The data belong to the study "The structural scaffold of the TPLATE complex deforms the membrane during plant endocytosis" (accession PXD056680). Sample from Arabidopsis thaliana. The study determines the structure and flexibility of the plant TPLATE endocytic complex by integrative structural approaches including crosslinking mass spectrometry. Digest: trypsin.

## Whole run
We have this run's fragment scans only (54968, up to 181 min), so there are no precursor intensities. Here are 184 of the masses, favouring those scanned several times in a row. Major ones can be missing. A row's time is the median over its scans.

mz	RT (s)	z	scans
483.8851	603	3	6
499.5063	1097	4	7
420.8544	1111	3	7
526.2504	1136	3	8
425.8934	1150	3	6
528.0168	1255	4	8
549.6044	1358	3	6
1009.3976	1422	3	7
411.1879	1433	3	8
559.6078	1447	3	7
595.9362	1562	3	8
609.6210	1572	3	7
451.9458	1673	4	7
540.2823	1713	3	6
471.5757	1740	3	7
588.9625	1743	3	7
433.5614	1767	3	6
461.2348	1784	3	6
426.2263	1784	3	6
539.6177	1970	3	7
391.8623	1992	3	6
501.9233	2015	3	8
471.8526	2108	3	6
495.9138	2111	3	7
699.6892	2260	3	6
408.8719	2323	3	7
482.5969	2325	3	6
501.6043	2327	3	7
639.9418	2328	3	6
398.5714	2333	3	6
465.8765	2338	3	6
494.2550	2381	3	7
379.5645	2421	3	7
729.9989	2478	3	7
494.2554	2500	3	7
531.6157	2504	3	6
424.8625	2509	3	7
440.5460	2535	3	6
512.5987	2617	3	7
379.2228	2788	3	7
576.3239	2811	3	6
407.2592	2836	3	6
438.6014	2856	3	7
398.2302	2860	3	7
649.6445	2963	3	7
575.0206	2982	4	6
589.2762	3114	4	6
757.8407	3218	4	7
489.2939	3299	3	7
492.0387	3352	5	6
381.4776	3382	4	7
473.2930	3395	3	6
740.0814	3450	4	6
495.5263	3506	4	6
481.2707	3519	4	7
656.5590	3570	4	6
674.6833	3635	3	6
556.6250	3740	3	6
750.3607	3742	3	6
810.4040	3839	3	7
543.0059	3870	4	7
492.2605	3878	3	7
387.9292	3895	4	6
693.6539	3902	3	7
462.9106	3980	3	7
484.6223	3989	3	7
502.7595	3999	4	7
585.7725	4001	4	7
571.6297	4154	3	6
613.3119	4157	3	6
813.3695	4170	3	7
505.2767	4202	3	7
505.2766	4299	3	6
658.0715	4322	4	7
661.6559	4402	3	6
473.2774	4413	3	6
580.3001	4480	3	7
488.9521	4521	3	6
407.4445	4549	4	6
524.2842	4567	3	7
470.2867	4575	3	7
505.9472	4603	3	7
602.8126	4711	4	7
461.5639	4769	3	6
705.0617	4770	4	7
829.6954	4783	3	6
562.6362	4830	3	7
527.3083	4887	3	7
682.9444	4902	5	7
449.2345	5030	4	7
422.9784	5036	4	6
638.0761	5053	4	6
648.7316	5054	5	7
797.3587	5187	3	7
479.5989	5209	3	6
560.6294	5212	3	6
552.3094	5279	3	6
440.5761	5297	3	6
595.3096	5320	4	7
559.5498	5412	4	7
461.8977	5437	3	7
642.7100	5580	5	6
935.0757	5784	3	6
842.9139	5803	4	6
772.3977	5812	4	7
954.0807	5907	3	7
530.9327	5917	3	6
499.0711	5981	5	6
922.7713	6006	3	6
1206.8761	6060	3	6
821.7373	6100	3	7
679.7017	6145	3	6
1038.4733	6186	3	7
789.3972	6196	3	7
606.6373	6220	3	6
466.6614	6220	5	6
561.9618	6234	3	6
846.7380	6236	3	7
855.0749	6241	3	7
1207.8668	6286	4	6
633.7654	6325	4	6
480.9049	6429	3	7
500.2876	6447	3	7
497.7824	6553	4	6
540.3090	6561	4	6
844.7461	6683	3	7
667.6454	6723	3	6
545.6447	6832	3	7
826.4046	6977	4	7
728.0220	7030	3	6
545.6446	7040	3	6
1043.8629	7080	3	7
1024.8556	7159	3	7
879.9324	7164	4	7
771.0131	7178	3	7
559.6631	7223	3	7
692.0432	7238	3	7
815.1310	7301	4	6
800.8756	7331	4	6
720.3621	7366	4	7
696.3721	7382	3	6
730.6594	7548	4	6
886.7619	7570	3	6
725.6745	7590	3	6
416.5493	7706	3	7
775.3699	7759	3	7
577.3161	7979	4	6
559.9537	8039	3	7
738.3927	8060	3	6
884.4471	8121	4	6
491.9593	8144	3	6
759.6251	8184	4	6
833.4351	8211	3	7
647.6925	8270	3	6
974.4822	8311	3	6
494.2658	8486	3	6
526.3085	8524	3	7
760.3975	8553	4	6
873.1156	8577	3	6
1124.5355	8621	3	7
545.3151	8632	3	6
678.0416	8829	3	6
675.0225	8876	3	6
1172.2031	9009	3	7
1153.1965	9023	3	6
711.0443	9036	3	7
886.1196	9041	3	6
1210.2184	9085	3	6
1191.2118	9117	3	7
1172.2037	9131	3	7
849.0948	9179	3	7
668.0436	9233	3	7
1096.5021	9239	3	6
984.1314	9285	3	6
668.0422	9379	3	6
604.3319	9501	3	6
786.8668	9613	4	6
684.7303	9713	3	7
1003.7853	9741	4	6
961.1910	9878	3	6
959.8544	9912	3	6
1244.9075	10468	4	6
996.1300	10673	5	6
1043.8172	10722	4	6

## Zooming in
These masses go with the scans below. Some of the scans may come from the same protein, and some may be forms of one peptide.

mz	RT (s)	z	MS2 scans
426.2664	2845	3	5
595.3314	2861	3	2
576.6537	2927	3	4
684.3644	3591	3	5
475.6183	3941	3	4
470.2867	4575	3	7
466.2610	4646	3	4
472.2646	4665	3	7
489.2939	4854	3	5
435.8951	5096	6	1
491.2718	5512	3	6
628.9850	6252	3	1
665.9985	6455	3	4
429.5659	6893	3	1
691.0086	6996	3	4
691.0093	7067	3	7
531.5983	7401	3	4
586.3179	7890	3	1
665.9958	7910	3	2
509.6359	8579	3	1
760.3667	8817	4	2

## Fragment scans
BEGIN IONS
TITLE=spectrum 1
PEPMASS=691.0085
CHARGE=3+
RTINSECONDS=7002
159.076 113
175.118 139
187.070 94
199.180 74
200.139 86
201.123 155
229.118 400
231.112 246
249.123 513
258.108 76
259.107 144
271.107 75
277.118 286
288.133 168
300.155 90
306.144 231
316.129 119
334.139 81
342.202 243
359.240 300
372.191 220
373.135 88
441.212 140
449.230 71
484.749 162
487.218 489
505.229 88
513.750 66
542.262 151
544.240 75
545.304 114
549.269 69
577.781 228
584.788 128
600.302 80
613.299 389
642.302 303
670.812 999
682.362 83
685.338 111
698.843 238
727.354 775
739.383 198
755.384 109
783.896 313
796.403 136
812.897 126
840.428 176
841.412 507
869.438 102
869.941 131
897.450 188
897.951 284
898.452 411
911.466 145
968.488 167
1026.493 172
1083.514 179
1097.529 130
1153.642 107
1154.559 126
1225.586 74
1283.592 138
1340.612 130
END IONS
Assignment: unidentified

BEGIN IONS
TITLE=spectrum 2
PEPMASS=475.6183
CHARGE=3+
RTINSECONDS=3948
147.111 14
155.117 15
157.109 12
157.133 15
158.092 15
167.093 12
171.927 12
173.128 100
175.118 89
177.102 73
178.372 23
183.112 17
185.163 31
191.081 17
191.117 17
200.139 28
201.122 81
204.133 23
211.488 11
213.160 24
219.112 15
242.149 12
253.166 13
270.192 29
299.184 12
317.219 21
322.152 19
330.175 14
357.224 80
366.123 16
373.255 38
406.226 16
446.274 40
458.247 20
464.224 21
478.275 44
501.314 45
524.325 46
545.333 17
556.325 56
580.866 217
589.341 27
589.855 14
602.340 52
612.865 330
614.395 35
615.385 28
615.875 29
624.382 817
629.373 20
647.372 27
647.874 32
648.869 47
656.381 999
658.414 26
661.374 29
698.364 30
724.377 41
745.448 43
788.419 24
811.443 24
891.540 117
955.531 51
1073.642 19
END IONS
Assignment: ISLRPPM[Oxidation]LQVVR [0.95]
Ion assignments:
y(11)(2+): 656.38
y(11)-CH4SO(2+): 624.38
y(10)(2+): 612.87
y(10)-CH4SO(2+): 580.87
y(8)-CH4SO: 891.54
a(2): 173.13
y(1): 175.12
b(2): 201.12
int SLR: 357.22
y(9)(2+): 556.33
y(8): 955.53
y(9)-CH4SO(2+): 524.33
y(4): 501.31
y(8)(2+): 478.28
y(8)-CH4SO(2+): 446.27
y(3): 373.26
y(5): 614.40
y(11)-NH3(2+): 647.87
int LR: 270.19
y(11)-H2O(2+): 647.37
b(7): 811.44
b(2)-H2O: 183.11
b(7)(2+): 406.23
y(1)-NH3: 158.09
int LQ: 242.15
y(5)-NH3(2+): 299.18
y(1)-H2O: 157.11

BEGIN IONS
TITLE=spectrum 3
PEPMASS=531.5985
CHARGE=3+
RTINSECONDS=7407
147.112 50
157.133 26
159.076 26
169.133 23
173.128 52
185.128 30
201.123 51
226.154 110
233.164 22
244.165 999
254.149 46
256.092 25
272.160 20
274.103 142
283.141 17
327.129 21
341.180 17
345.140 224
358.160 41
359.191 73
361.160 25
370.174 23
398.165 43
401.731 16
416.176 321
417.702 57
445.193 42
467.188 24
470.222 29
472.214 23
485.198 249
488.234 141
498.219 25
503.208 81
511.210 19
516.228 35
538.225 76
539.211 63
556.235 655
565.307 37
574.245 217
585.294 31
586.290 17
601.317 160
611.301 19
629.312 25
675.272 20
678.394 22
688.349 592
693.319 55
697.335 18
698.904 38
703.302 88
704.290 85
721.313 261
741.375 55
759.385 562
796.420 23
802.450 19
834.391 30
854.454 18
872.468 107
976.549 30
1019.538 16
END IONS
Assignment: [Carbamidomethyl]-TDAASAFLASLEDPK [0.80]; or TD[Carbamidomethyl]AASAFLASLEDPK [0.05]
Localization is not certain.
Ion assignments under the best match:
y(2): 244.17
b(6)-H2O: 556.24
y(6): 688.35
y(7): 759.39
b(4): 416.18
b(7): 721.31
b(5)-H2O: 485.20
b(3): 345.14
b(6): 574.25
y(5): 601.32
b(2): 274.10
y(4): 488.23
y(2)-H2O: 226.15
y(8): 872.47
b(7)-H2O: 703.30
b(5): 503.21
y(3): 359.19
y(7)-H2O: 741.38
a(7): 693.32
int SL-CO: 173.13
int SL: 201.12
y(1): 147.11
int LAS-H2O: 254.15
b(4)-H2O: 398.17
int SLED: 445.19
int LED: 358.16
b(8): 834.39
int LA: 185.13
y(4)-H2O: 470.22
int LA-CO: 157.13
b(1): 159.08
b(2)-H2O: 256.09
b(3)-H2O: 327.13
int LAS: 272.16
y(8)-H2O: 854.45
y(3)-H2O: 341.18
y(9): 1019.54

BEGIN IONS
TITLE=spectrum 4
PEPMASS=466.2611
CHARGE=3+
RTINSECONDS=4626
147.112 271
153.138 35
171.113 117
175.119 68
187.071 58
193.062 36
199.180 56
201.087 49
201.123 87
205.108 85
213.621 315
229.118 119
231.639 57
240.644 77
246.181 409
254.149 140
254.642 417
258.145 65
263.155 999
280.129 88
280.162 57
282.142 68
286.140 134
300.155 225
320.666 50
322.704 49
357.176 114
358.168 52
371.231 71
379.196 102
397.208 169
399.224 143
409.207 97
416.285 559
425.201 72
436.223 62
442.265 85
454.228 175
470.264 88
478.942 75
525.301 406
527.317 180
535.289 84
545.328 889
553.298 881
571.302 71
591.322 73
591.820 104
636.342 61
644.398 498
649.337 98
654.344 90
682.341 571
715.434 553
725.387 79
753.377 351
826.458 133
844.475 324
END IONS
Assignment: KED[Dehydrated]VVEAVEGIVK [0.75]; or KE[Dehydrated]DVVEAVEGIVK [0.10]
Localization is not certain.
Ion assignments under the best match:
y(5): 545.33
b(5): 553.30
b(6): 682.34
y(4): 416.29
y(7): 715.43
y(6): 644.40
y(2): 246.18
a(5): 525.30
b(7): 753.38
y(8): 844.48
y(1): 147.11
int VEA: 300.16
y(5)-H2O: 527.32
b(4): 454.23
int VVEA: 399.22
int VEG: 286.14
y(8)-H2O: 826.46
int VE: 229.12
int AV: 171.11
int AVEG: 357.18
a(6): 654.34
int VE-CO: 201.12
b(5)-H2O: 535.29
a(7): 725.39
int ED[Dehydrated]VV: 425.20
int VEA-H2O: 282.14
b(2): 258.15
b(4)-H2O: 436.22
int EG: 187.07
int EA: 201.09
y(6)(2+): 322.70

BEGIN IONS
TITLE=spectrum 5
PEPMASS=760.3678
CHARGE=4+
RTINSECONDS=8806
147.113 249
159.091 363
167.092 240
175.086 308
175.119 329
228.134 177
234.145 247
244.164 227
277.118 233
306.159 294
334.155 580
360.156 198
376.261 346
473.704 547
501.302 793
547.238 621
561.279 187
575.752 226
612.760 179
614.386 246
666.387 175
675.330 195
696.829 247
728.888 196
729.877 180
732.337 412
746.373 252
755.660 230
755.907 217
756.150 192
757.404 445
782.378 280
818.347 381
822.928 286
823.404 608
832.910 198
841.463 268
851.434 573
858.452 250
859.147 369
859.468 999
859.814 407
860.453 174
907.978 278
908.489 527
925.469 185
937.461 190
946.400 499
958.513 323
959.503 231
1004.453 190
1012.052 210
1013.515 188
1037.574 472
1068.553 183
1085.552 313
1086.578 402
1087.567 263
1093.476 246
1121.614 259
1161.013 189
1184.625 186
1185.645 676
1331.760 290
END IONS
Assignment: EHHDDLAQFMLGMGYATEALH[Carbamidomethyl]LPGISK [0.60]; or EHHDDLAQFMLGMGYATE[Carbamidomethyl]ALHLPGISK [0.10]
Localization is not certain.
Ion assignments under the best match:
y(5): 501.30
b(9)(2+): 547.24
y(16)(2+): 851.43
b(8)(2+): 473.70
b(8): 946.40
y(14)(2+): 757.40
b(7): 818.35
y(15)(2+): 822.93
y(17)(2+): 907.98
y(1): 147.11
y(2): 234.15
b(9): 1093.48
y(6): 614.39
y(13)(2+): 728.89
b(10)(2+): 612.76

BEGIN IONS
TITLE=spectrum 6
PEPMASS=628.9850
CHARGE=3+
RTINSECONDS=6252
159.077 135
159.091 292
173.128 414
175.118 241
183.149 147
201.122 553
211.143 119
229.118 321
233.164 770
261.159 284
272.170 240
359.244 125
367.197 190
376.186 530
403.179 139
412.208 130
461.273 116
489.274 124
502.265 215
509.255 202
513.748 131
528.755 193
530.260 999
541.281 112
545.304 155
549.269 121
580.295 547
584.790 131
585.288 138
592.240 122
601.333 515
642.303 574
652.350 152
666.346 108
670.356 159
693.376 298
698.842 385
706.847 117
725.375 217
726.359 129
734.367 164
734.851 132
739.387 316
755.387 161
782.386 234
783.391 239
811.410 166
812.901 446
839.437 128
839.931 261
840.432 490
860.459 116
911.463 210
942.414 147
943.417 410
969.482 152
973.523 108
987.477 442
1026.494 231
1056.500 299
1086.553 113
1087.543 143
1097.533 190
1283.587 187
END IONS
Assignment: FLDLIDAADATGHADIAR [0.99]
Ion assignments:
a(2): 233.16
y(13)(2+): 642.30
b(3): 376.19
y(8): 840.43
y(16)(2+): 812.90
y(14)(2+): 698.84
y(7): 739.39
b(2): 261.16
y(1): 175.12
y(10): 1026.49
y(9): 911.46
y(11): 1097.53
y(13): 1283.59
y(15)(2+): 755.39
y(5): 545.30
y(12)(2+)+i: 585.29
y(12)(2+): 584.79
y(10)(2+): 513.75
y(8)-NH3(2+): 412.21
y(3): 359.24
b(4): 489.27
y(11)(2+): 549.27
a(4): 461.27

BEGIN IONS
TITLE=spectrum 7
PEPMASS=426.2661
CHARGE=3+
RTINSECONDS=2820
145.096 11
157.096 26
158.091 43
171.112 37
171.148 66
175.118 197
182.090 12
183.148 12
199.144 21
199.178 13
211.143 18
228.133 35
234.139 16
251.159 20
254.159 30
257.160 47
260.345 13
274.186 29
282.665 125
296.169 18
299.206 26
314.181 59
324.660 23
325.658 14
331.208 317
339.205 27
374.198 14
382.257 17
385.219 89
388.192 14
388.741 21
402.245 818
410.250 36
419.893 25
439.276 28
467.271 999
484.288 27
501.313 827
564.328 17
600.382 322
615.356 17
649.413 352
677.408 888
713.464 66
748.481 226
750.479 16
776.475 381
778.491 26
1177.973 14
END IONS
Assignment: [Carbamidomethyl]-RPVGPLVVAGVR [0.70]
Ion assignments:
b(4): 467.27
b(6): 677.41
y(5): 501.31
y(4): 402.25
b(7): 776.48
a(6): 649.41
y(6): 600.38
y(3): 331.21
a(7): 748.48
y(1): 175.12
b(5)(2+): 282.67
y(4)-NH3: 385.22
int VV-CO: 171.15
y(7): 713.46
y(3)-NH3: 314.18
y(2)-NH3: 257.16
y(1)-NH3: 158.09
int VA: 171.11
b(3): 410.25
int VAG: 228.13
y(2): 274.19
a(4): 439.28
b(6)(2+): 339.21
y(5)-NH3: 484.29
int VG: 157.10
int VV: 199.14
b(7)(2+): 388.74
y(5)(2+): 251.16
int PL: 211.14
a(3): 382.26
b(5): 564.33
b(4)(2+): 234.14
int PL-CO: 183.15

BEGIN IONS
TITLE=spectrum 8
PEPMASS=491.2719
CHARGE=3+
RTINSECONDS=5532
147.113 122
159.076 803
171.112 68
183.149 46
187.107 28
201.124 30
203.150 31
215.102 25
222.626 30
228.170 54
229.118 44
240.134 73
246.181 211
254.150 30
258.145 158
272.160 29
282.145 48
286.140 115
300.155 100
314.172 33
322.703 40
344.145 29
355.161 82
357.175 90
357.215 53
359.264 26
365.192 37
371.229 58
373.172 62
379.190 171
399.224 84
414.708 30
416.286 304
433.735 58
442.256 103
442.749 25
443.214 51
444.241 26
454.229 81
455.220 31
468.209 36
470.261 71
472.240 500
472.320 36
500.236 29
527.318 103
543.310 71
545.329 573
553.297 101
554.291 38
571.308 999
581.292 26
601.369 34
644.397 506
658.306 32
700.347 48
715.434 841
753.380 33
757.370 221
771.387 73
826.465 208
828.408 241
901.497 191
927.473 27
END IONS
Assignment: KEDVVE[Carbamidomethyl]AVEGIVK [0.90]
Ion assignments:
b(5): 571.31
y(7): 715.43
y(5): 545.33
y(6): 644.40
b(4): 472.24
y(4): 416.29
b(7): 828.41
b(6): 757.37
y(2): 246.18
y(8): 901.50
b(6)(2+): 379.19
b(2): 258.15
y(1): 147.11
int VE[Carbamidomethyl]: 286.14
y(5)-H2O: 527.32
b(5)-H2O: 553.30
int AVE: 300.16
int VE[Carbamidomethyl]A: 357.18
int VEGI: 399.22
b(3)-H2O: 355.16
b(4)-H2O: 454.23
b(2)-H2O: 240.13
a(5): 543.31
int AV: 171.11
b(3): 373.17
y(2)-H2O: 228.17
int EDVV: 443.21
int AVE-H2O: 282.15
int VE: 229.12
y(6)(2+): 322.70
int DVV: 314.17
b(7)(2+): 414.71
int VE-CO: 201.12
int EDV: 344.15
int DVVE[Carbamidomethyl]: 500.24
int DV-CO: 187.11
b(8): 927.47
y(3): 359.26
int DV: 215.10

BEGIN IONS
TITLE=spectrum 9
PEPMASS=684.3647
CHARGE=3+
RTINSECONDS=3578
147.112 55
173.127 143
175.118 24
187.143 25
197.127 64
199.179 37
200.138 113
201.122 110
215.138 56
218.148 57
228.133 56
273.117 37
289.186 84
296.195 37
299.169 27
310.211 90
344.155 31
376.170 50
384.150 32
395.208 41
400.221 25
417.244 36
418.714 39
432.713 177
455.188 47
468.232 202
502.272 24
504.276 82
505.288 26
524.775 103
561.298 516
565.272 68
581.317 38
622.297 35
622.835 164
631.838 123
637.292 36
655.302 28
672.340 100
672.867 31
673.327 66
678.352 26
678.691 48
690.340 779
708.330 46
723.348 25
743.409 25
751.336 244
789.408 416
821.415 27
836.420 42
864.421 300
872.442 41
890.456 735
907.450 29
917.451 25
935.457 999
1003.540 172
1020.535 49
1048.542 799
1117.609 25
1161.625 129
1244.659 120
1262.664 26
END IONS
Assignment: [Carbamidomethyl]-AVAEHGELALITVEGSQAAK [0.55]
Ion assignments:
b(9): 935.46
b(10): 1048.54
y(7): 690.34
y(9): 890.46
y(6): 561.30
y(8): 789.41
b(8): 864.42
b(7): 751.34
b(9)(2+): 468.23
b(8)(2+): 432.71
y(10): 1003.54
b(12)-H2O(2+): 622.84
b(11): 1161.63
b(12)(2+): 631.84
b(12)-H2O: 1244.66
a(2): 200.14
y(2)-NH3: 201.12
b(10)(2+): 524.78
y(3): 289.19
y(5): 504.28
b(5): 565.27
int IT-H2O: 197.13
y(2): 218.15
int IT: 215.14
b(2): 228.13
y(1): 147.11
b(7)(2+): 376.17
parent-NH3(3+): 678.69
a(8): 836.42
y(9)-H2O: 872.44
y(8)(2+): 395.21
b(11)(2+): 581.32
int GSQ: 273.12
y(4): 417.24
b(6): 622.30
int GSQA: 344.16
b(3): 299.17
b(12): 1262.66
parent-H2O(3+): 678.35
int IT-CO: 187.14
b(9)-H2O: 917.45
y(4)-NH3: 400.22
y(10)(2+): 502.27

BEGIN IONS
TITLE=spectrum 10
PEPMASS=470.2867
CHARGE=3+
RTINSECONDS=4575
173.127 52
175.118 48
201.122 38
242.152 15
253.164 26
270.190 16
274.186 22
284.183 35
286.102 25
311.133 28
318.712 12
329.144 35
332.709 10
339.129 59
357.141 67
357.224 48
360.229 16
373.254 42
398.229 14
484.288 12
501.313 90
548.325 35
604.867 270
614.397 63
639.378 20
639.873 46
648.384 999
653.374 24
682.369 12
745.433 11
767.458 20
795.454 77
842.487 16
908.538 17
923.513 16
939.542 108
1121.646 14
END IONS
Compared with scan 2, this peptide measures about 15.99 Da lighter. The peaks in common include that scan's b(2), y(1), y(3), y(4) and y(5). Moved by the same mass, divided by the ion's charge: that scan's b(7) to 795.45, b(7)(2+) to 398.23, y(8) to 939.54, y(9)(2+) to 548.33, y(10)(2+) to 604.87.
Assignment: ISLRPPMLQVVR [0.99]
Ion assignments:
y(11)(2+): 648.38
y(10)(2+): 604.87
y(8): 939.54
y(4): 501.31
b(7): 795.45
y(5): 614.40
a(2): 173.13
int SLR: 357.22
y(1): 175.12
y(11)-NH3(2+): 639.87
y(3): 373.25
b(2): 201.12
y(9)(2+): 548.33
b(5)(2+): 284.18
y(2): 274.19
y(11)-H2O(2+): 639.38
a(7): 767.46
b(8): 908.54
int LR: 270.19
y(7): 842.49
b(7)(2+): 398.23
y(4)-NH3: 484.29
y(6): 745.43
b(6)(2+): 332.71

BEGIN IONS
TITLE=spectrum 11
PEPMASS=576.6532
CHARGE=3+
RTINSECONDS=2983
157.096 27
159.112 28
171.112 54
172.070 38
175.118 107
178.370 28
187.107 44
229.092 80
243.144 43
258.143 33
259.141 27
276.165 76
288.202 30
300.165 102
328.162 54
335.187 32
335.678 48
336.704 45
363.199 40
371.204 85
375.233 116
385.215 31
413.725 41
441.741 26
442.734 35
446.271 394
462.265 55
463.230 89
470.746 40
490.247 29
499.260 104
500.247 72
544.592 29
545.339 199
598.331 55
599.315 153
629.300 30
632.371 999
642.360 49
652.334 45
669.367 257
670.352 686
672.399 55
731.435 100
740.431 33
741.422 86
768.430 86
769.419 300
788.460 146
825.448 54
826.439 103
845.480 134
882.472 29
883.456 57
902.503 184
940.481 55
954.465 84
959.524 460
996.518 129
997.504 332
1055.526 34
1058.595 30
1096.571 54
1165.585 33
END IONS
Assignment: RVN[Deamidated]EVAVGGGGVSVAVTR [0.98]
Ion assignments:
y(6): 632.37
b(6): 670.35
y(11): 959.52
y(4): 446.27
b(11): 997.50
b(7): 769.42
y(5): 545.34
y(10): 902.50
b(5): 599.32
y(8): 788.46
y(9): 845.48
y(3): 375.23
y(1): 175.12
b(11)(2+): 499.26
b(8): 826.44
y(7): 731.44
a(7): 741.42
b(3): 371.20
int GGGG: 229.09
y(2): 276.17
b(4): 500.25
b(9): 883.46
b(10): 940.48
b(12): 1096.57
int VA: 171.11
a(6): 642.36
b(6)(2+): 335.68
b(6)-H2O: 652.33
int VS: 187.11
b(8)(2+): 413.73
b(10)(2+): 470.75
int GGG: 172.07
int SVA: 258.14
b(13)-H2O: 1165.59
b(7)(2+): 385.22
y(12): 1058.60
b(11)-H2O(2+): 490.25
int VS-CO: 159.11
y(2)-NH3: 259.14
int VG: 157.10

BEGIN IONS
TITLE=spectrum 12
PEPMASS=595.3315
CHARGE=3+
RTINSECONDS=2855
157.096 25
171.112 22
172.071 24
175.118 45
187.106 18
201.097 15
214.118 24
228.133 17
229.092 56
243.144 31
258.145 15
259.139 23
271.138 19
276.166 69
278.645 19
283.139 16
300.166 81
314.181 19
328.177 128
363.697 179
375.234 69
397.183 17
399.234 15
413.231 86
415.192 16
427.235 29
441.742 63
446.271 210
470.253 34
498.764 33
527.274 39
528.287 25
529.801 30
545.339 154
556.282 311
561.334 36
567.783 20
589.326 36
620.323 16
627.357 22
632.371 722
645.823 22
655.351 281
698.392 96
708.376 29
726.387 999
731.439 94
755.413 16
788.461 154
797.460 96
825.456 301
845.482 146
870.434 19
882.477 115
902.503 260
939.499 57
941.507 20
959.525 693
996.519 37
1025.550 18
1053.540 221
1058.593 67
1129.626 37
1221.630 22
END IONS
Compared with scan 11, the neutral mass is about 56.03 Da heavier. Shared peaks include that scan's y(5), y(6), y(7), y(8), y(9), y(10), y(11) and y(12). Shifted by that mass, divided by the ion's charge: scan 11's b(4) to 556.28, b(5) to 655.35, b(6) to 726.39, b(6)(2+) to 363.70, b(7) to 825.46.
Assignment: [Carbamidomethyl]-RVNEVAVGGGGVSVAVTR [0.55]; or RVNE[Carbamidomethyl]VAVGGGGVSVAVTR [0.10]
Localization is not certain.
Ion assignments under the best match:
b(6): 726.39
y(6): 632.37
y(11): 959.53
b(4): 556.28
b(7): 825.46
b(5): 655.35
y(10): 902.50
b(11): 1053.54
y(4): 446.27
b(6)(2+): 363.70
y(5): 545.34
y(8): 788.46
y(9): 845.48
b(5)(2+): 328.18
b(8): 882.48
a(7): 797.46
a(6): 698.39
y(7): 731.44
b(7)(2+): 413.23
y(2): 276.17
y(3): 375.23
y(12): 1058.59
b(8)(2+): 441.74
b(9): 939.50
int GGGG: 229.09
y(1): 175.12
b(11)(2+): 527.27
b(10): 996.52
y(13): 1129.63
parent-H2O(3+): 589.33
b(9)(2+): 470.25
b(10)(2+): 498.76
y(12)(2+): 529.80
b(6)-H2O: 708.38
a(4): 528.29
int VG: 157.10
int VN: 214.12
int GGG: 172.07
y(2)-NH3: 259.14
int VA: 171.11
b(13)-H2O: 1221.63
a(5): 627.36
y(11)-H2O: 941.51
b(4)(2+): 278.65
int VGGG: 271.14
a(11): 1025.55
int VS: 187.11
int AVG: 228.13
b(13)(2+): 620.32
int SVA: 258.15

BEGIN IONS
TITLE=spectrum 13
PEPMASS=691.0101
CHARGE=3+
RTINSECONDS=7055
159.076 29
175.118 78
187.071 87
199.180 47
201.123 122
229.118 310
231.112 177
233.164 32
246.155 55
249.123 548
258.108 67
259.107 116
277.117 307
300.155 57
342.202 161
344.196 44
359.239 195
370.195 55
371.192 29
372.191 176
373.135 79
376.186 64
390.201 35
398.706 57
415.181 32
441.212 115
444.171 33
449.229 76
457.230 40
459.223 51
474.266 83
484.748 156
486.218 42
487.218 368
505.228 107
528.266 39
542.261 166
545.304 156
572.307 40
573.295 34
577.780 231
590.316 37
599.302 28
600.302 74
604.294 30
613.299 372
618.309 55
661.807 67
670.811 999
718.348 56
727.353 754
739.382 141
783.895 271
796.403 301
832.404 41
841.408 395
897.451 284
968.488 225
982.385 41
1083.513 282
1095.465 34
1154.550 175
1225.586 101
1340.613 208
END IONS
Compared with scan 6, this peptide measures about 186.08 Da heavier. Shared peaks include that scan's y(1), y(3) and y(5).
Assignment: EFLDLIDAADATGH[Carbamidomethyl]ADIAR [0.90]
Ion assignments:
y(13)(2+): 670.81
y(14)(2+): 727.35
a(2): 249.12
y(16)(2+): 841.41
y(12)(2+): 613.30
b(4)-H2O: 487.22
int LD: 229.12
b(2): 277.12
y(7): 796.40
y(8): 897.45
y(10): 1083.51
y(15)(2+): 783.90
y(11)(2+): 577.78
y(9): 968.49
y(13): 1340.61
y(3): 359.24
b(3)-H2O: 372.19
y(11): 1154.55
y(10)(2+): 542.26
int LDL: 342.20
y(5): 545.30
y(9)(2+): 484.75
y(6): 739.38
int LD-CO: 201.12
b(2)-H2O: 259.11
b(4): 505.23
y(12): 1225.59
int DA: 187.07
y(4): 474.27
int DAAD: 373.14
y(1): 175.12
y(8)(2+): 449.23
b(5)-H2O: 600.30
y(13)-H2O(2+): 661.81
int DAA: 258.11
int FLD: 376.19
y(7)(2+): 398.71
int IDA: 300.16
y(14)-H2O(2+): 718.35
y(6)(2+): 370.20
b(5): 618.31
y(2): 246.16
y(16)-H2O(2+): 832.40
int DLID: 457.23
a(5): 590.32
b(3): 390.20
y(12)-H2O(2+): 604.29
int TG: 159.08
int IDAA: 371.19

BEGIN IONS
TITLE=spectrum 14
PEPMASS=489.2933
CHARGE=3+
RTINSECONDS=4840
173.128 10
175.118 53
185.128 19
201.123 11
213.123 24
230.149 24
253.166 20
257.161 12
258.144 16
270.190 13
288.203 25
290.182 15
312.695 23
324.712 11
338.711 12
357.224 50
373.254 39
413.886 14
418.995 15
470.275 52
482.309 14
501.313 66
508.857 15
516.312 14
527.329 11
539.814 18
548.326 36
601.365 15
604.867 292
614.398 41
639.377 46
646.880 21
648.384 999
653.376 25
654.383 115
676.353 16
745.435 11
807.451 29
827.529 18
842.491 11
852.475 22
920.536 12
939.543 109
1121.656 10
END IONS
Compared with scan 10, this peptide measures about 57.02 Da heavier. Recurring here: scan 10's y(4), y(5), y(6), y(7), y(8), y(9)(2+), y(10)(2+) and y(11)(2+). Shifted by that mass, divided by the ion's charge: scan 10's b(2) to 258.14, b(5)(2+) to 312.70, b(7) to 852.48.
Assignment: [Carbamidomethyl]-ISLRPPMLQVVR [0.85]
Ion assignments:
y(11)(2+): 648.38
y(10)(2+): 604.87
y(8): 939.54
y(4): 501.31
y(1): 175.12
y(8)(2+): 470.28
int SLR: 357.22
y(11)-H2O(2+): 639.38
y(5): 614.40
y(3): 373.25
y(9)(2+): 548.33
a(2): 230.15
b(5)(2+): 312.70
b(7): 852.48
y(9)-NH3(2+): 539.81
b(2): 258.14
int LR: 270.19
y(2)-NH3: 257.16
b(4): 527.33
y(6): 745.44
int SL: 201.12
y(7): 842.49
int SL-CO: 173.13

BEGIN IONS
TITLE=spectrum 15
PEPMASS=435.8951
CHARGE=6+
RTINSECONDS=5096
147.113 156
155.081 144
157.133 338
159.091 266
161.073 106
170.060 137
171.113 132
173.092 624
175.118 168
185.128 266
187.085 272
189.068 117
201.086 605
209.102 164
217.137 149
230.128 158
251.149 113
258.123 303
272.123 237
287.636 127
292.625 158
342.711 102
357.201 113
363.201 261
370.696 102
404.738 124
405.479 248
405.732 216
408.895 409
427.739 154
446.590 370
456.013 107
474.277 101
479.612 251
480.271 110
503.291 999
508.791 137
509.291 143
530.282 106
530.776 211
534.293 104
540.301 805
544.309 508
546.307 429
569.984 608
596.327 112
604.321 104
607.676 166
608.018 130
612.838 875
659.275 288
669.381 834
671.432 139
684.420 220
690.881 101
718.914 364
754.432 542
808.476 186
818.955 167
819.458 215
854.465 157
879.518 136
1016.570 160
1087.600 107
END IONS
Assignment: AWQDTGMLAEAVLHAHAHGRPTLK [0.99]
Ion assignments:
y(14)(3+): 503.29
y(11)(2+): 612.84
y(12)(2+): 669.38
int AE-CO: 173.09
y(16)(3+): 569.98
int AE: 201.09
y(14)(2+): 754.43
y(10)(2+): 544.31
y(15)(3+): 546.31
y(11)(3+): 408.90
y(12)(3+): 446.59
y(13)(2+): 718.91
int LA-CO: 157.13
b(2): 258.12
b(6): 659.28
int LA: 185.13
imm. W: 159.09
y(13)(3+): 479.61
int AEA: 272.12
y(15)(2+)+i: 819.46
y(7): 808.48
y(15)(2+): 818.96
y(17)(3+): 607.68
int HA: 209.10
y(9): 1016.57
a(2): 230.13
y(16)(2+): 854.47
y(1): 147.11
y(9)(2+)+i: 509.29
y(9)(2+): 508.79
y(8): 879.52
int AV: 171.11
y(7)(2+): 404.74
int GM: 189.07
int LH: 251.15
y(10): 1087.60
int GM-CO: 161.07
y(11)-NH3(2+): 604.32

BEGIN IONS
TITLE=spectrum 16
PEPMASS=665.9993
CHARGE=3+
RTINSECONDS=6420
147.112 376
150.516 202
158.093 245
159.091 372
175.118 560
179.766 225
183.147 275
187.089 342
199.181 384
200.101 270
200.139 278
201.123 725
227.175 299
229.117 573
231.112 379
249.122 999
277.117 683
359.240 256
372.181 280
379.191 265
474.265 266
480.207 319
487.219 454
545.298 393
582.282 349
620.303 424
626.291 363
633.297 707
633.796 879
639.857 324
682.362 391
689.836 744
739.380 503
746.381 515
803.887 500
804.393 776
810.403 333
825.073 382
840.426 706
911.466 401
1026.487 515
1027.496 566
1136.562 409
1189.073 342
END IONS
Relative to scan 13, the neutral mass is about 75.03 Da lighter. Recurring here: that scan's b(2), y(1), y(3), y(4) and y(5). Shifted by that mass, divided by the ion's charge: scan 13's y(13)(2+) to 633.30, y(14)(2+) to 689.84, y(15)(2+) to 746.38, y(16)(2+) to 803.89.
Assignment: EFLDLID[Dehydrated]AADATGHADIAR [0.85]
Ion assignments:
a(2): 249.12
y(13)(2+)+i: 633.80
y(16)(2+)+i: 804.39
y(14)(2+): 689.84
int LD-CO: 201.12
y(13)(2+): 633.30
y(8): 840.43
b(2): 277.12
int LD: 229.12
y(10)+i: 1027.50
y(1): 175.12
y(15)(2+): 746.38
y(10): 1026.49
y(7): 739.38
y(16)(2+): 803.89
b(4)-H2O: 487.22
y(9): 911.47
y(5): 545.30
y(6): 682.36
int LI-CO: 199.18
b(7)-H2O: 810.40
int LI: 227.18
y(4): 474.27
y(3): 359.24
y(1)-NH3: 158.09

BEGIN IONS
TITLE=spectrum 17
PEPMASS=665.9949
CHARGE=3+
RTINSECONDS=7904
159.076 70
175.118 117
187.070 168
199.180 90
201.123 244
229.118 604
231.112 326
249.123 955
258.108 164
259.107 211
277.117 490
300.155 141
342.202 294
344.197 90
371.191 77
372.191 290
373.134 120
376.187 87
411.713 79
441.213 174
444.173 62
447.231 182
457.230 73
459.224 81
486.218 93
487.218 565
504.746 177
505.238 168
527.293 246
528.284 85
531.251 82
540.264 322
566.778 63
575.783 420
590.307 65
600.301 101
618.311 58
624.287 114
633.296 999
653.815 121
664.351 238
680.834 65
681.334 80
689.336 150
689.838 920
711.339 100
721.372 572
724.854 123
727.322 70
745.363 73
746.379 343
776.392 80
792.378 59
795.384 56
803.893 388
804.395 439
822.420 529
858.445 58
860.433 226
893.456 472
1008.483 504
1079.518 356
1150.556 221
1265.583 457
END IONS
The same precursor as scan 16, but 25 min later. A modification may sit on another residue here, which would move the fragments between the two sites. Shared peaks include scan 16's b(2), y(1), y(13)(2+), y(14)(2+), y(15)(2+) and y(16)(2+).
Assignment: EFLDLIDAADATGHAD[Dehydrated]IAR [0.85]
Ion assignments:
y(13)(2+): 633.30
a(2): 249.12
y(14)(2+): 689.84
int LD: 229.12
y(7): 721.37
b(4)-H2O: 487.22
y(8): 822.42
y(10): 1008.48
b(2): 277.12
y(9): 893.46
y(13): 1265.58
y(16)(2+)+i: 804.40
y(12)(2+): 575.78
y(16)(2+): 803.89
y(11): 1079.52
y(15)(2+): 746.38
y(11)(2+): 540.26
int LDL: 342.20
b(3)-H2O: 372.19
y(5): 527.29
int LD-CO: 201.12
y(6): 664.35
y(17)(2+): 860.43
y(12): 1150.56
b(2)-H2O: 259.11
y(9)(2+): 447.23
y(10)(2+): 504.75
int DA: 187.07
int DAA: 258.11
int IDA: 300.16
int DAAD: 373.13
y(1): 175.12
y(13)-H2O(2+): 624.29
b(5)-H2O: 600.30
int FLD: 376.19
y(14)-H2O(2+)+i: 681.33
y(8)(2+): 411.71
int IDAA: 371.19
int DLID: 457.23
int TG: 159.08
y(14)-H2O(2+): 680.83
y(12)-H2O(2+): 566.78
b(5): 618.31
y(16)-NH3(2+): 795.38

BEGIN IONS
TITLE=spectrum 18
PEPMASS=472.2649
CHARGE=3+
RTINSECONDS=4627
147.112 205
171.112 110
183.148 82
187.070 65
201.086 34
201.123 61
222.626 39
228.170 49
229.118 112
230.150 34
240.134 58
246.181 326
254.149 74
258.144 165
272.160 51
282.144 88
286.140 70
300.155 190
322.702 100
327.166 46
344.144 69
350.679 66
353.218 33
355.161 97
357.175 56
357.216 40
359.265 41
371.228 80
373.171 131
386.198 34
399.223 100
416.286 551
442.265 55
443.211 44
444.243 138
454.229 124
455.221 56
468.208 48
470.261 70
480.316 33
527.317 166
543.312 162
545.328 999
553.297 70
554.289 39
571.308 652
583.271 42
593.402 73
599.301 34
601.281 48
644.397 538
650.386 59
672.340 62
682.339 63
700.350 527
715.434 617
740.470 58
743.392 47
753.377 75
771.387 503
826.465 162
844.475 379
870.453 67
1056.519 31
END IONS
Against scan 8, this peptide measures about 57.02 Da lighter. Shared peaks include scan 8's y(1), y(2), y(3), y(4), y(5), y(6), y(6)(2+) and y(7). Shifted by that mass, divided by the ion's charge: that scan's b(6) to 700.35, b(6)(2+) to 350.68, b(7) to 771.39, b(7)(2+) to 386.20, b(8) to 870.45.
Assignment: KEDVVEAVEGIVK [0.99]
Ion assignments:
y(5): 545.33
b(5): 571.31
y(7): 715.43
y(4): 416.29
y(6): 644.40
b(6): 700.35
b(7): 771.39
y(8): 844.48
y(2): 246.18
y(1): 147.11
int VEA: 300.16
y(5)-H2O: 527.32
b(2): 258.14
a(5): 543.31
y(8)-H2O: 826.47
b(3): 373.17
b(4)-H2O: 454.23
int VE: 229.12
int AV: 171.11
y(6)(2+): 322.70
int VVEA: 399.22
b(3)-H2O: 355.16
int VEA-H2O: 282.14
b(7)-H2O: 753.38
b(5)-H2O: 553.30
int VEG: 286.14
int EDV: 344.14
b(8): 870.45
b(6)(2+): 350.68
int EG: 187.07
b(6)-H2O: 682.34
int VE-CO: 201.12
b(2)-H2O: 240.13
int AVEG: 357.18
y(2)-H2O: 228.17
a(7): 743.39
int EDVV: 443.21
y(3): 359.27
int EA: 201.09
b(7)(2+): 386.20
a(2): 230.15
b(10): 1056.52

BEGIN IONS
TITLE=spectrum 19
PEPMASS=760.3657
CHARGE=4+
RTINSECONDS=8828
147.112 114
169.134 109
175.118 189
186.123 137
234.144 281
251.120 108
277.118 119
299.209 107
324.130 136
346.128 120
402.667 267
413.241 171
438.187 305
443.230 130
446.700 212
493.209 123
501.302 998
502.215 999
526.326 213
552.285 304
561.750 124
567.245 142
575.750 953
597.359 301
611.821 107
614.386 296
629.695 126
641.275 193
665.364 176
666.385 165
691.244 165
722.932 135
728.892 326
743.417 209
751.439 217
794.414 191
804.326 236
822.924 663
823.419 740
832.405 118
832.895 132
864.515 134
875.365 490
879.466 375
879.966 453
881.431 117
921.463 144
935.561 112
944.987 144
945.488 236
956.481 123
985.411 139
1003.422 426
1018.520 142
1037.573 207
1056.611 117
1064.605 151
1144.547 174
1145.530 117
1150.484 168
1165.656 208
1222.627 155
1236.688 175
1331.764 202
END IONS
Assignment: EH[Carbamidomethyl]HDDLAQFMLGMGYATEALHLPGISK [0.35]; or [Carbamidomethyl]-EHHDDLAQFMLGMGYATEALHLPGISK [0.30]; or E[Carbamidomethyl]HHDDLAQFMLGMGYATEALHLPGISK [0.10]
Localization is not certain.
Ion assignments under the best match:
b(8)(2+): 502.22
y(5): 501.30
b(9)(2+): 575.75
y(16)(2+)+i: 823.42
y(16)(2+): 822.92
b(7): 875.37
y(17)(2+)+i: 879.97
b(8): 1003.42
y(17)(2+): 879.47
y(14)(2+): 728.89
b(7)(2+): 438.19
y(6)-NH3: 597.36
y(6): 614.39
y(2): 234.14
b(6)(2+): 402.67
y(18)(2+)+i: 945.49
b(6): 804.33
y(7): 751.44
y(11): 1165.66
b(10)(2+): 641.28
y(15)(2+): 794.41
y(12): 1236.69
b(9): 1150.48
b(5): 691.24
y(10): 1064.61
y(18)(2+): 944.99
y(19)(2+): 1018.52
b(8)-H2O: 985.41
b(2): 324.13
b(8)-H2O(2+): 493.21
b(5)(2+): 346.13
y(1): 147.11
y(9): 935.56

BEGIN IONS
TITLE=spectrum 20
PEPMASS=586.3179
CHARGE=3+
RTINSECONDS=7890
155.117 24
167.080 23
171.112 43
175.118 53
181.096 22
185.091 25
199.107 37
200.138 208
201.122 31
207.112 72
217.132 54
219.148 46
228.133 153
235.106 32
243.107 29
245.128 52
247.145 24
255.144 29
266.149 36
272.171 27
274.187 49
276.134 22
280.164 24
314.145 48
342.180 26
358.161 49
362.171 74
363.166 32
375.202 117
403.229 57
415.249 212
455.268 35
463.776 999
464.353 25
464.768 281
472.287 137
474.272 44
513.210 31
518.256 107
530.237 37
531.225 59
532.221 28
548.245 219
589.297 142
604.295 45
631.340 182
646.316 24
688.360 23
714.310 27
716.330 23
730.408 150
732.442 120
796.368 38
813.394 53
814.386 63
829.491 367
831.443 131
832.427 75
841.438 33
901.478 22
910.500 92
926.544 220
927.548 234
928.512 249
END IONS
Assignment: SFQNAPSVPPFLSLPR [0.99]
Ion assignments:
y(8)(2+): 463.78
y(7): 829.49
y(8)+i: 927.55
y(8): 926.54
b(5): 548.25
y(7)(2+): 415.25
y(4)-NH3(2+): 228.13
y(4): 472.29
y(6): 732.44
a(2): 207.11
int PF-CO: 217.13
b(8)-H2O: 813.39
y(1): 175.12
int PF: 245.13
int QNA: 314.15
b(5)-H2O: 530.24
int PPFL: 455.27
b(2): 235.11
b(3): 363.17
int LS: 201.12
y(2)-NH3: 255.14
int QN: 243.11
y(2): 272.17
int PPF: 342.18
int PS: 185.09
int PS-H2O: 167.08
int FQ: 276.13

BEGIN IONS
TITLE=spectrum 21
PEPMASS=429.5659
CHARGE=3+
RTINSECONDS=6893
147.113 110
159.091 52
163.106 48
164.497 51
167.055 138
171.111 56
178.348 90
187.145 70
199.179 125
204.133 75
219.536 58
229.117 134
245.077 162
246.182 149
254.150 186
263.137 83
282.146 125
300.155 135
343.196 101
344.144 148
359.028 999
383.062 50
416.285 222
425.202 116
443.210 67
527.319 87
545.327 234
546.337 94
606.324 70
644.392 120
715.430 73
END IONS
Against scan 18, the neutral mass is about 128.10 Da lighter. Recurring here: scan 18's y(1), y(2), y(4), y(5), y(6) and y(7). Shifted by that mass: scan 18's b(3) to 245.08 (b(2) here), b(5) to 443.21 (b(4) here).
Assignment: EDVVEAVEGIVK [0.99]
Ion assignments:
y(5): 545.33
y(4): 416.29
b(2): 245.08
y(2): 246.18
b(3): 344.14
int VEA: 300.16
y(6): 644.39
b(4)-H2O: 425.20
y(1): 147.11
y(5)-H2O: 527.32
y(7): 715.43
b(4): 443.21

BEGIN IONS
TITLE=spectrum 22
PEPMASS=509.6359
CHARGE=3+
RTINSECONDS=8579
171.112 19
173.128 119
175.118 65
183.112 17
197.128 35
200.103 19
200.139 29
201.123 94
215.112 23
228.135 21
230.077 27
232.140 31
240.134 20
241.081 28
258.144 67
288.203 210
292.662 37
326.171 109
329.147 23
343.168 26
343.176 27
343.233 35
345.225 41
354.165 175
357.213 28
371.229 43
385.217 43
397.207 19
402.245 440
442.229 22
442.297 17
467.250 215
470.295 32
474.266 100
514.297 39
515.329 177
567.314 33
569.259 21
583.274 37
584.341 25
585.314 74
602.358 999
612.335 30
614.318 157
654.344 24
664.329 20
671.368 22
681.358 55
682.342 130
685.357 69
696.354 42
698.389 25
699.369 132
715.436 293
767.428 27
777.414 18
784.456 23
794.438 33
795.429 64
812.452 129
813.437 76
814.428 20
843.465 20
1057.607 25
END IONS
Assignment: LSGLVNN[Deamidated]LISIGLGR [0.50]; or LSGLVN[Deamidated]NLISIGLGR [0.45]
Localization is not certain.
Ion assignments under the best match:
y(6): 602.36
y(4): 402.25
y(7): 715.44
y(5): 515.33
b(7): 699.37
b(7)-NH3: 682.34
b(8): 812.45
a(2): 173.13
b(2): 201.12
b(3): 258.14
y(1): 175.12
b(8)-NH3: 795.43
b(7)-H2O: 681.36
b(4): 371.23
y(4)-NH3: 385.22
y(3): 345.23
a(4): 343.23
b(8)-H2O: 794.44
b(6)-NH3: 567.31
b(5): 470.30
y(2): 232.14
int SGLV: 357.21
int NN[Deamidated]: 230.08
y(10): 1057.61
b(6): 584.34
y(2)-NH3: 215.11
int VNN[Deamidated]: 329.15
a(8): 784.46
int LVNN[Deamidated]: 442.23
a(7): 671.37
int GLG: 228.14
b(3)-H2O: 240.13
int GL: 171.11
b(2)-H2O: 183.11

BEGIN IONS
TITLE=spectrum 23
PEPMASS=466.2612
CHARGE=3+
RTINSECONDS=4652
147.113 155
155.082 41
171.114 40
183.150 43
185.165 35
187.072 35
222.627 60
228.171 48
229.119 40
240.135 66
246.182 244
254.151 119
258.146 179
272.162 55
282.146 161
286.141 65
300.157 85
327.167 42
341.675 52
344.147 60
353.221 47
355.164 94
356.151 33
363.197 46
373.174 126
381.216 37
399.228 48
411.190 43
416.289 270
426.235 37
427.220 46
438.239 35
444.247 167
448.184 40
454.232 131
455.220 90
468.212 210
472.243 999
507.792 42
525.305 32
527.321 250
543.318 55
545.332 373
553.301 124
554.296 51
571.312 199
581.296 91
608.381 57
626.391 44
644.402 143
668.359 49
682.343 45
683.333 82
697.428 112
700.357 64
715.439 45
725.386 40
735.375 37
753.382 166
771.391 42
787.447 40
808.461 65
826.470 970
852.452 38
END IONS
Against scan 18, the neutral mass is about 18.01 Da lighter. Recurring here: that scan's b(3), b(5), y(1), y(2), y(4), y(5), y(6) and y(7). Moved by the same mass, divided by the ion's charge: scan 18's b(6) to 682.34, b(6)(2+) to 341.68, b(7) to 753.38, b(8) to 852.45, y(8) to 826.47.
Assignment: KEDVVE[Dehydrated]AVEGIVK [0.85]
Ion assignments:
b(4): 472.24
y(8): 826.47
y(5): 545.33
y(4): 416.29
y(5)-H2O: 527.32
y(2): 246.18
b(5): 571.31
b(2): 258.15
a(4): 444.25
b(7): 753.38
int VE[Dehydrated]A: 282.15
y(1): 147.11
y(6): 644.40
b(4)-H2O: 454.23
b(3): 373.17
b(5)-H2O: 553.30
y(7)-H2O: 697.43
b(3)-H2O: 355.16
b(4)-NH3: 455.22
int AVE: 300.16
b(2)-H2O: 240.14
y(8)-H2O: 808.46
int VEG: 286.14
int EDV: 344.15
a(5): 543.32
b(6)(2+): 341.68
y(2)-H2O: 228.17
int VEGI: 399.23
b(6): 682.34
y(7): 715.44
y(6)-H2O: 626.39
int E[Dehydrated]AVE: 411.19
int VE: 229.12
int AV: 171.11
a(7): 725.39
b(8): 852.45
b(7)-H2O: 735.38
int VVE[Dehydrated]A: 381.22
int EG: 187.07
b(3)-NH3: 356.15

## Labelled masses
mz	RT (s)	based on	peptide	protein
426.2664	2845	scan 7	[Carbamidomethyl]-RPVGPLVVAGVR (uncertain)	TWD40-2, if the peptide is right
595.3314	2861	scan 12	[Carbamidomethyl]-RVNEVAVGGGGVSVAVTR (uncertain)	TWD40-2, if the peptide is right
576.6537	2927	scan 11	RVN[Deamidated]EVAVGGGGVSVAVTR	TWD40-2
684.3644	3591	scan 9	[Carbamidomethyl]-AVAEHGELALITVEGSQAAK (uncertain)	TWD40-2, if the peptide is right
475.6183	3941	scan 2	ISLRPPM[Oxidation]LQVVR	TWD40-2
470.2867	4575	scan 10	ISLRPPMLQVVR	TWD40-2
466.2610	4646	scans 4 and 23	KEDVVE[Dehydrated]AVEGIVK	TWD40-2
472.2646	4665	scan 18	KEDVVEAVEGIVK	TWD40-2
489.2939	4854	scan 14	[Carbamidomethyl]-ISLRPPMLQVVR	TWD40-2
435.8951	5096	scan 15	AWQDTGMLAEAVLHAHAHGRPTLK	TWD40-2
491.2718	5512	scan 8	KEDVVE[Carbamidomethyl]AVEGIVK	TWD40-2
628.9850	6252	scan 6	FLDLIDAADATGHADIAR	TWD40-2
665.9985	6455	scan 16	EFLDLID[Dehydrated]AADATGHADIAR	TWD40-2
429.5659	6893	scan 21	EDVVEAVEGIVK	TWD40-2
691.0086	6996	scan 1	unknown	-
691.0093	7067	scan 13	EFLDLIDAADATGH[Carbamidomethyl]ADIAR	TWD40-2
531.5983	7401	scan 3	[Carbamidomethyl]-TDAASAFLASLEDPK (site uncertain)	TWD40-2
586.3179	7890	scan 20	SFQNAPSVPPFLSLPR	TWD40-2
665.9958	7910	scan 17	EFLDLIDAADATGHAD[Dehydrated]IAR	TWD40-2
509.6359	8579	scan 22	LSGLVNN[Deamidated]LISIGLGR (site uncertain)	TWD40-2
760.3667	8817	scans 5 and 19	EHHDDLAQFMLGMGYATEALH[Carbamidomethyl]LPGISK (uncertain)	TWD40-2, if the peptide is right

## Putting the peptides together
- Scans 2, 3, 4, 6, 8, 10, 11, 13, 14, 15, 16, 17, 18, 20, 21, 22 and 23: 10 peptides of Transducin/WD40 repeat-like superfamily protein (TWD40-2, F4KIH8). These scans cover residues 798-809, 812-827, 841-858, 998-1010, 1014-1032, 1069-1083, 1101-1124 and 1146-1160 of its 1377 residues. Scans 5, 7, 9, 12 and 19 may belong here too.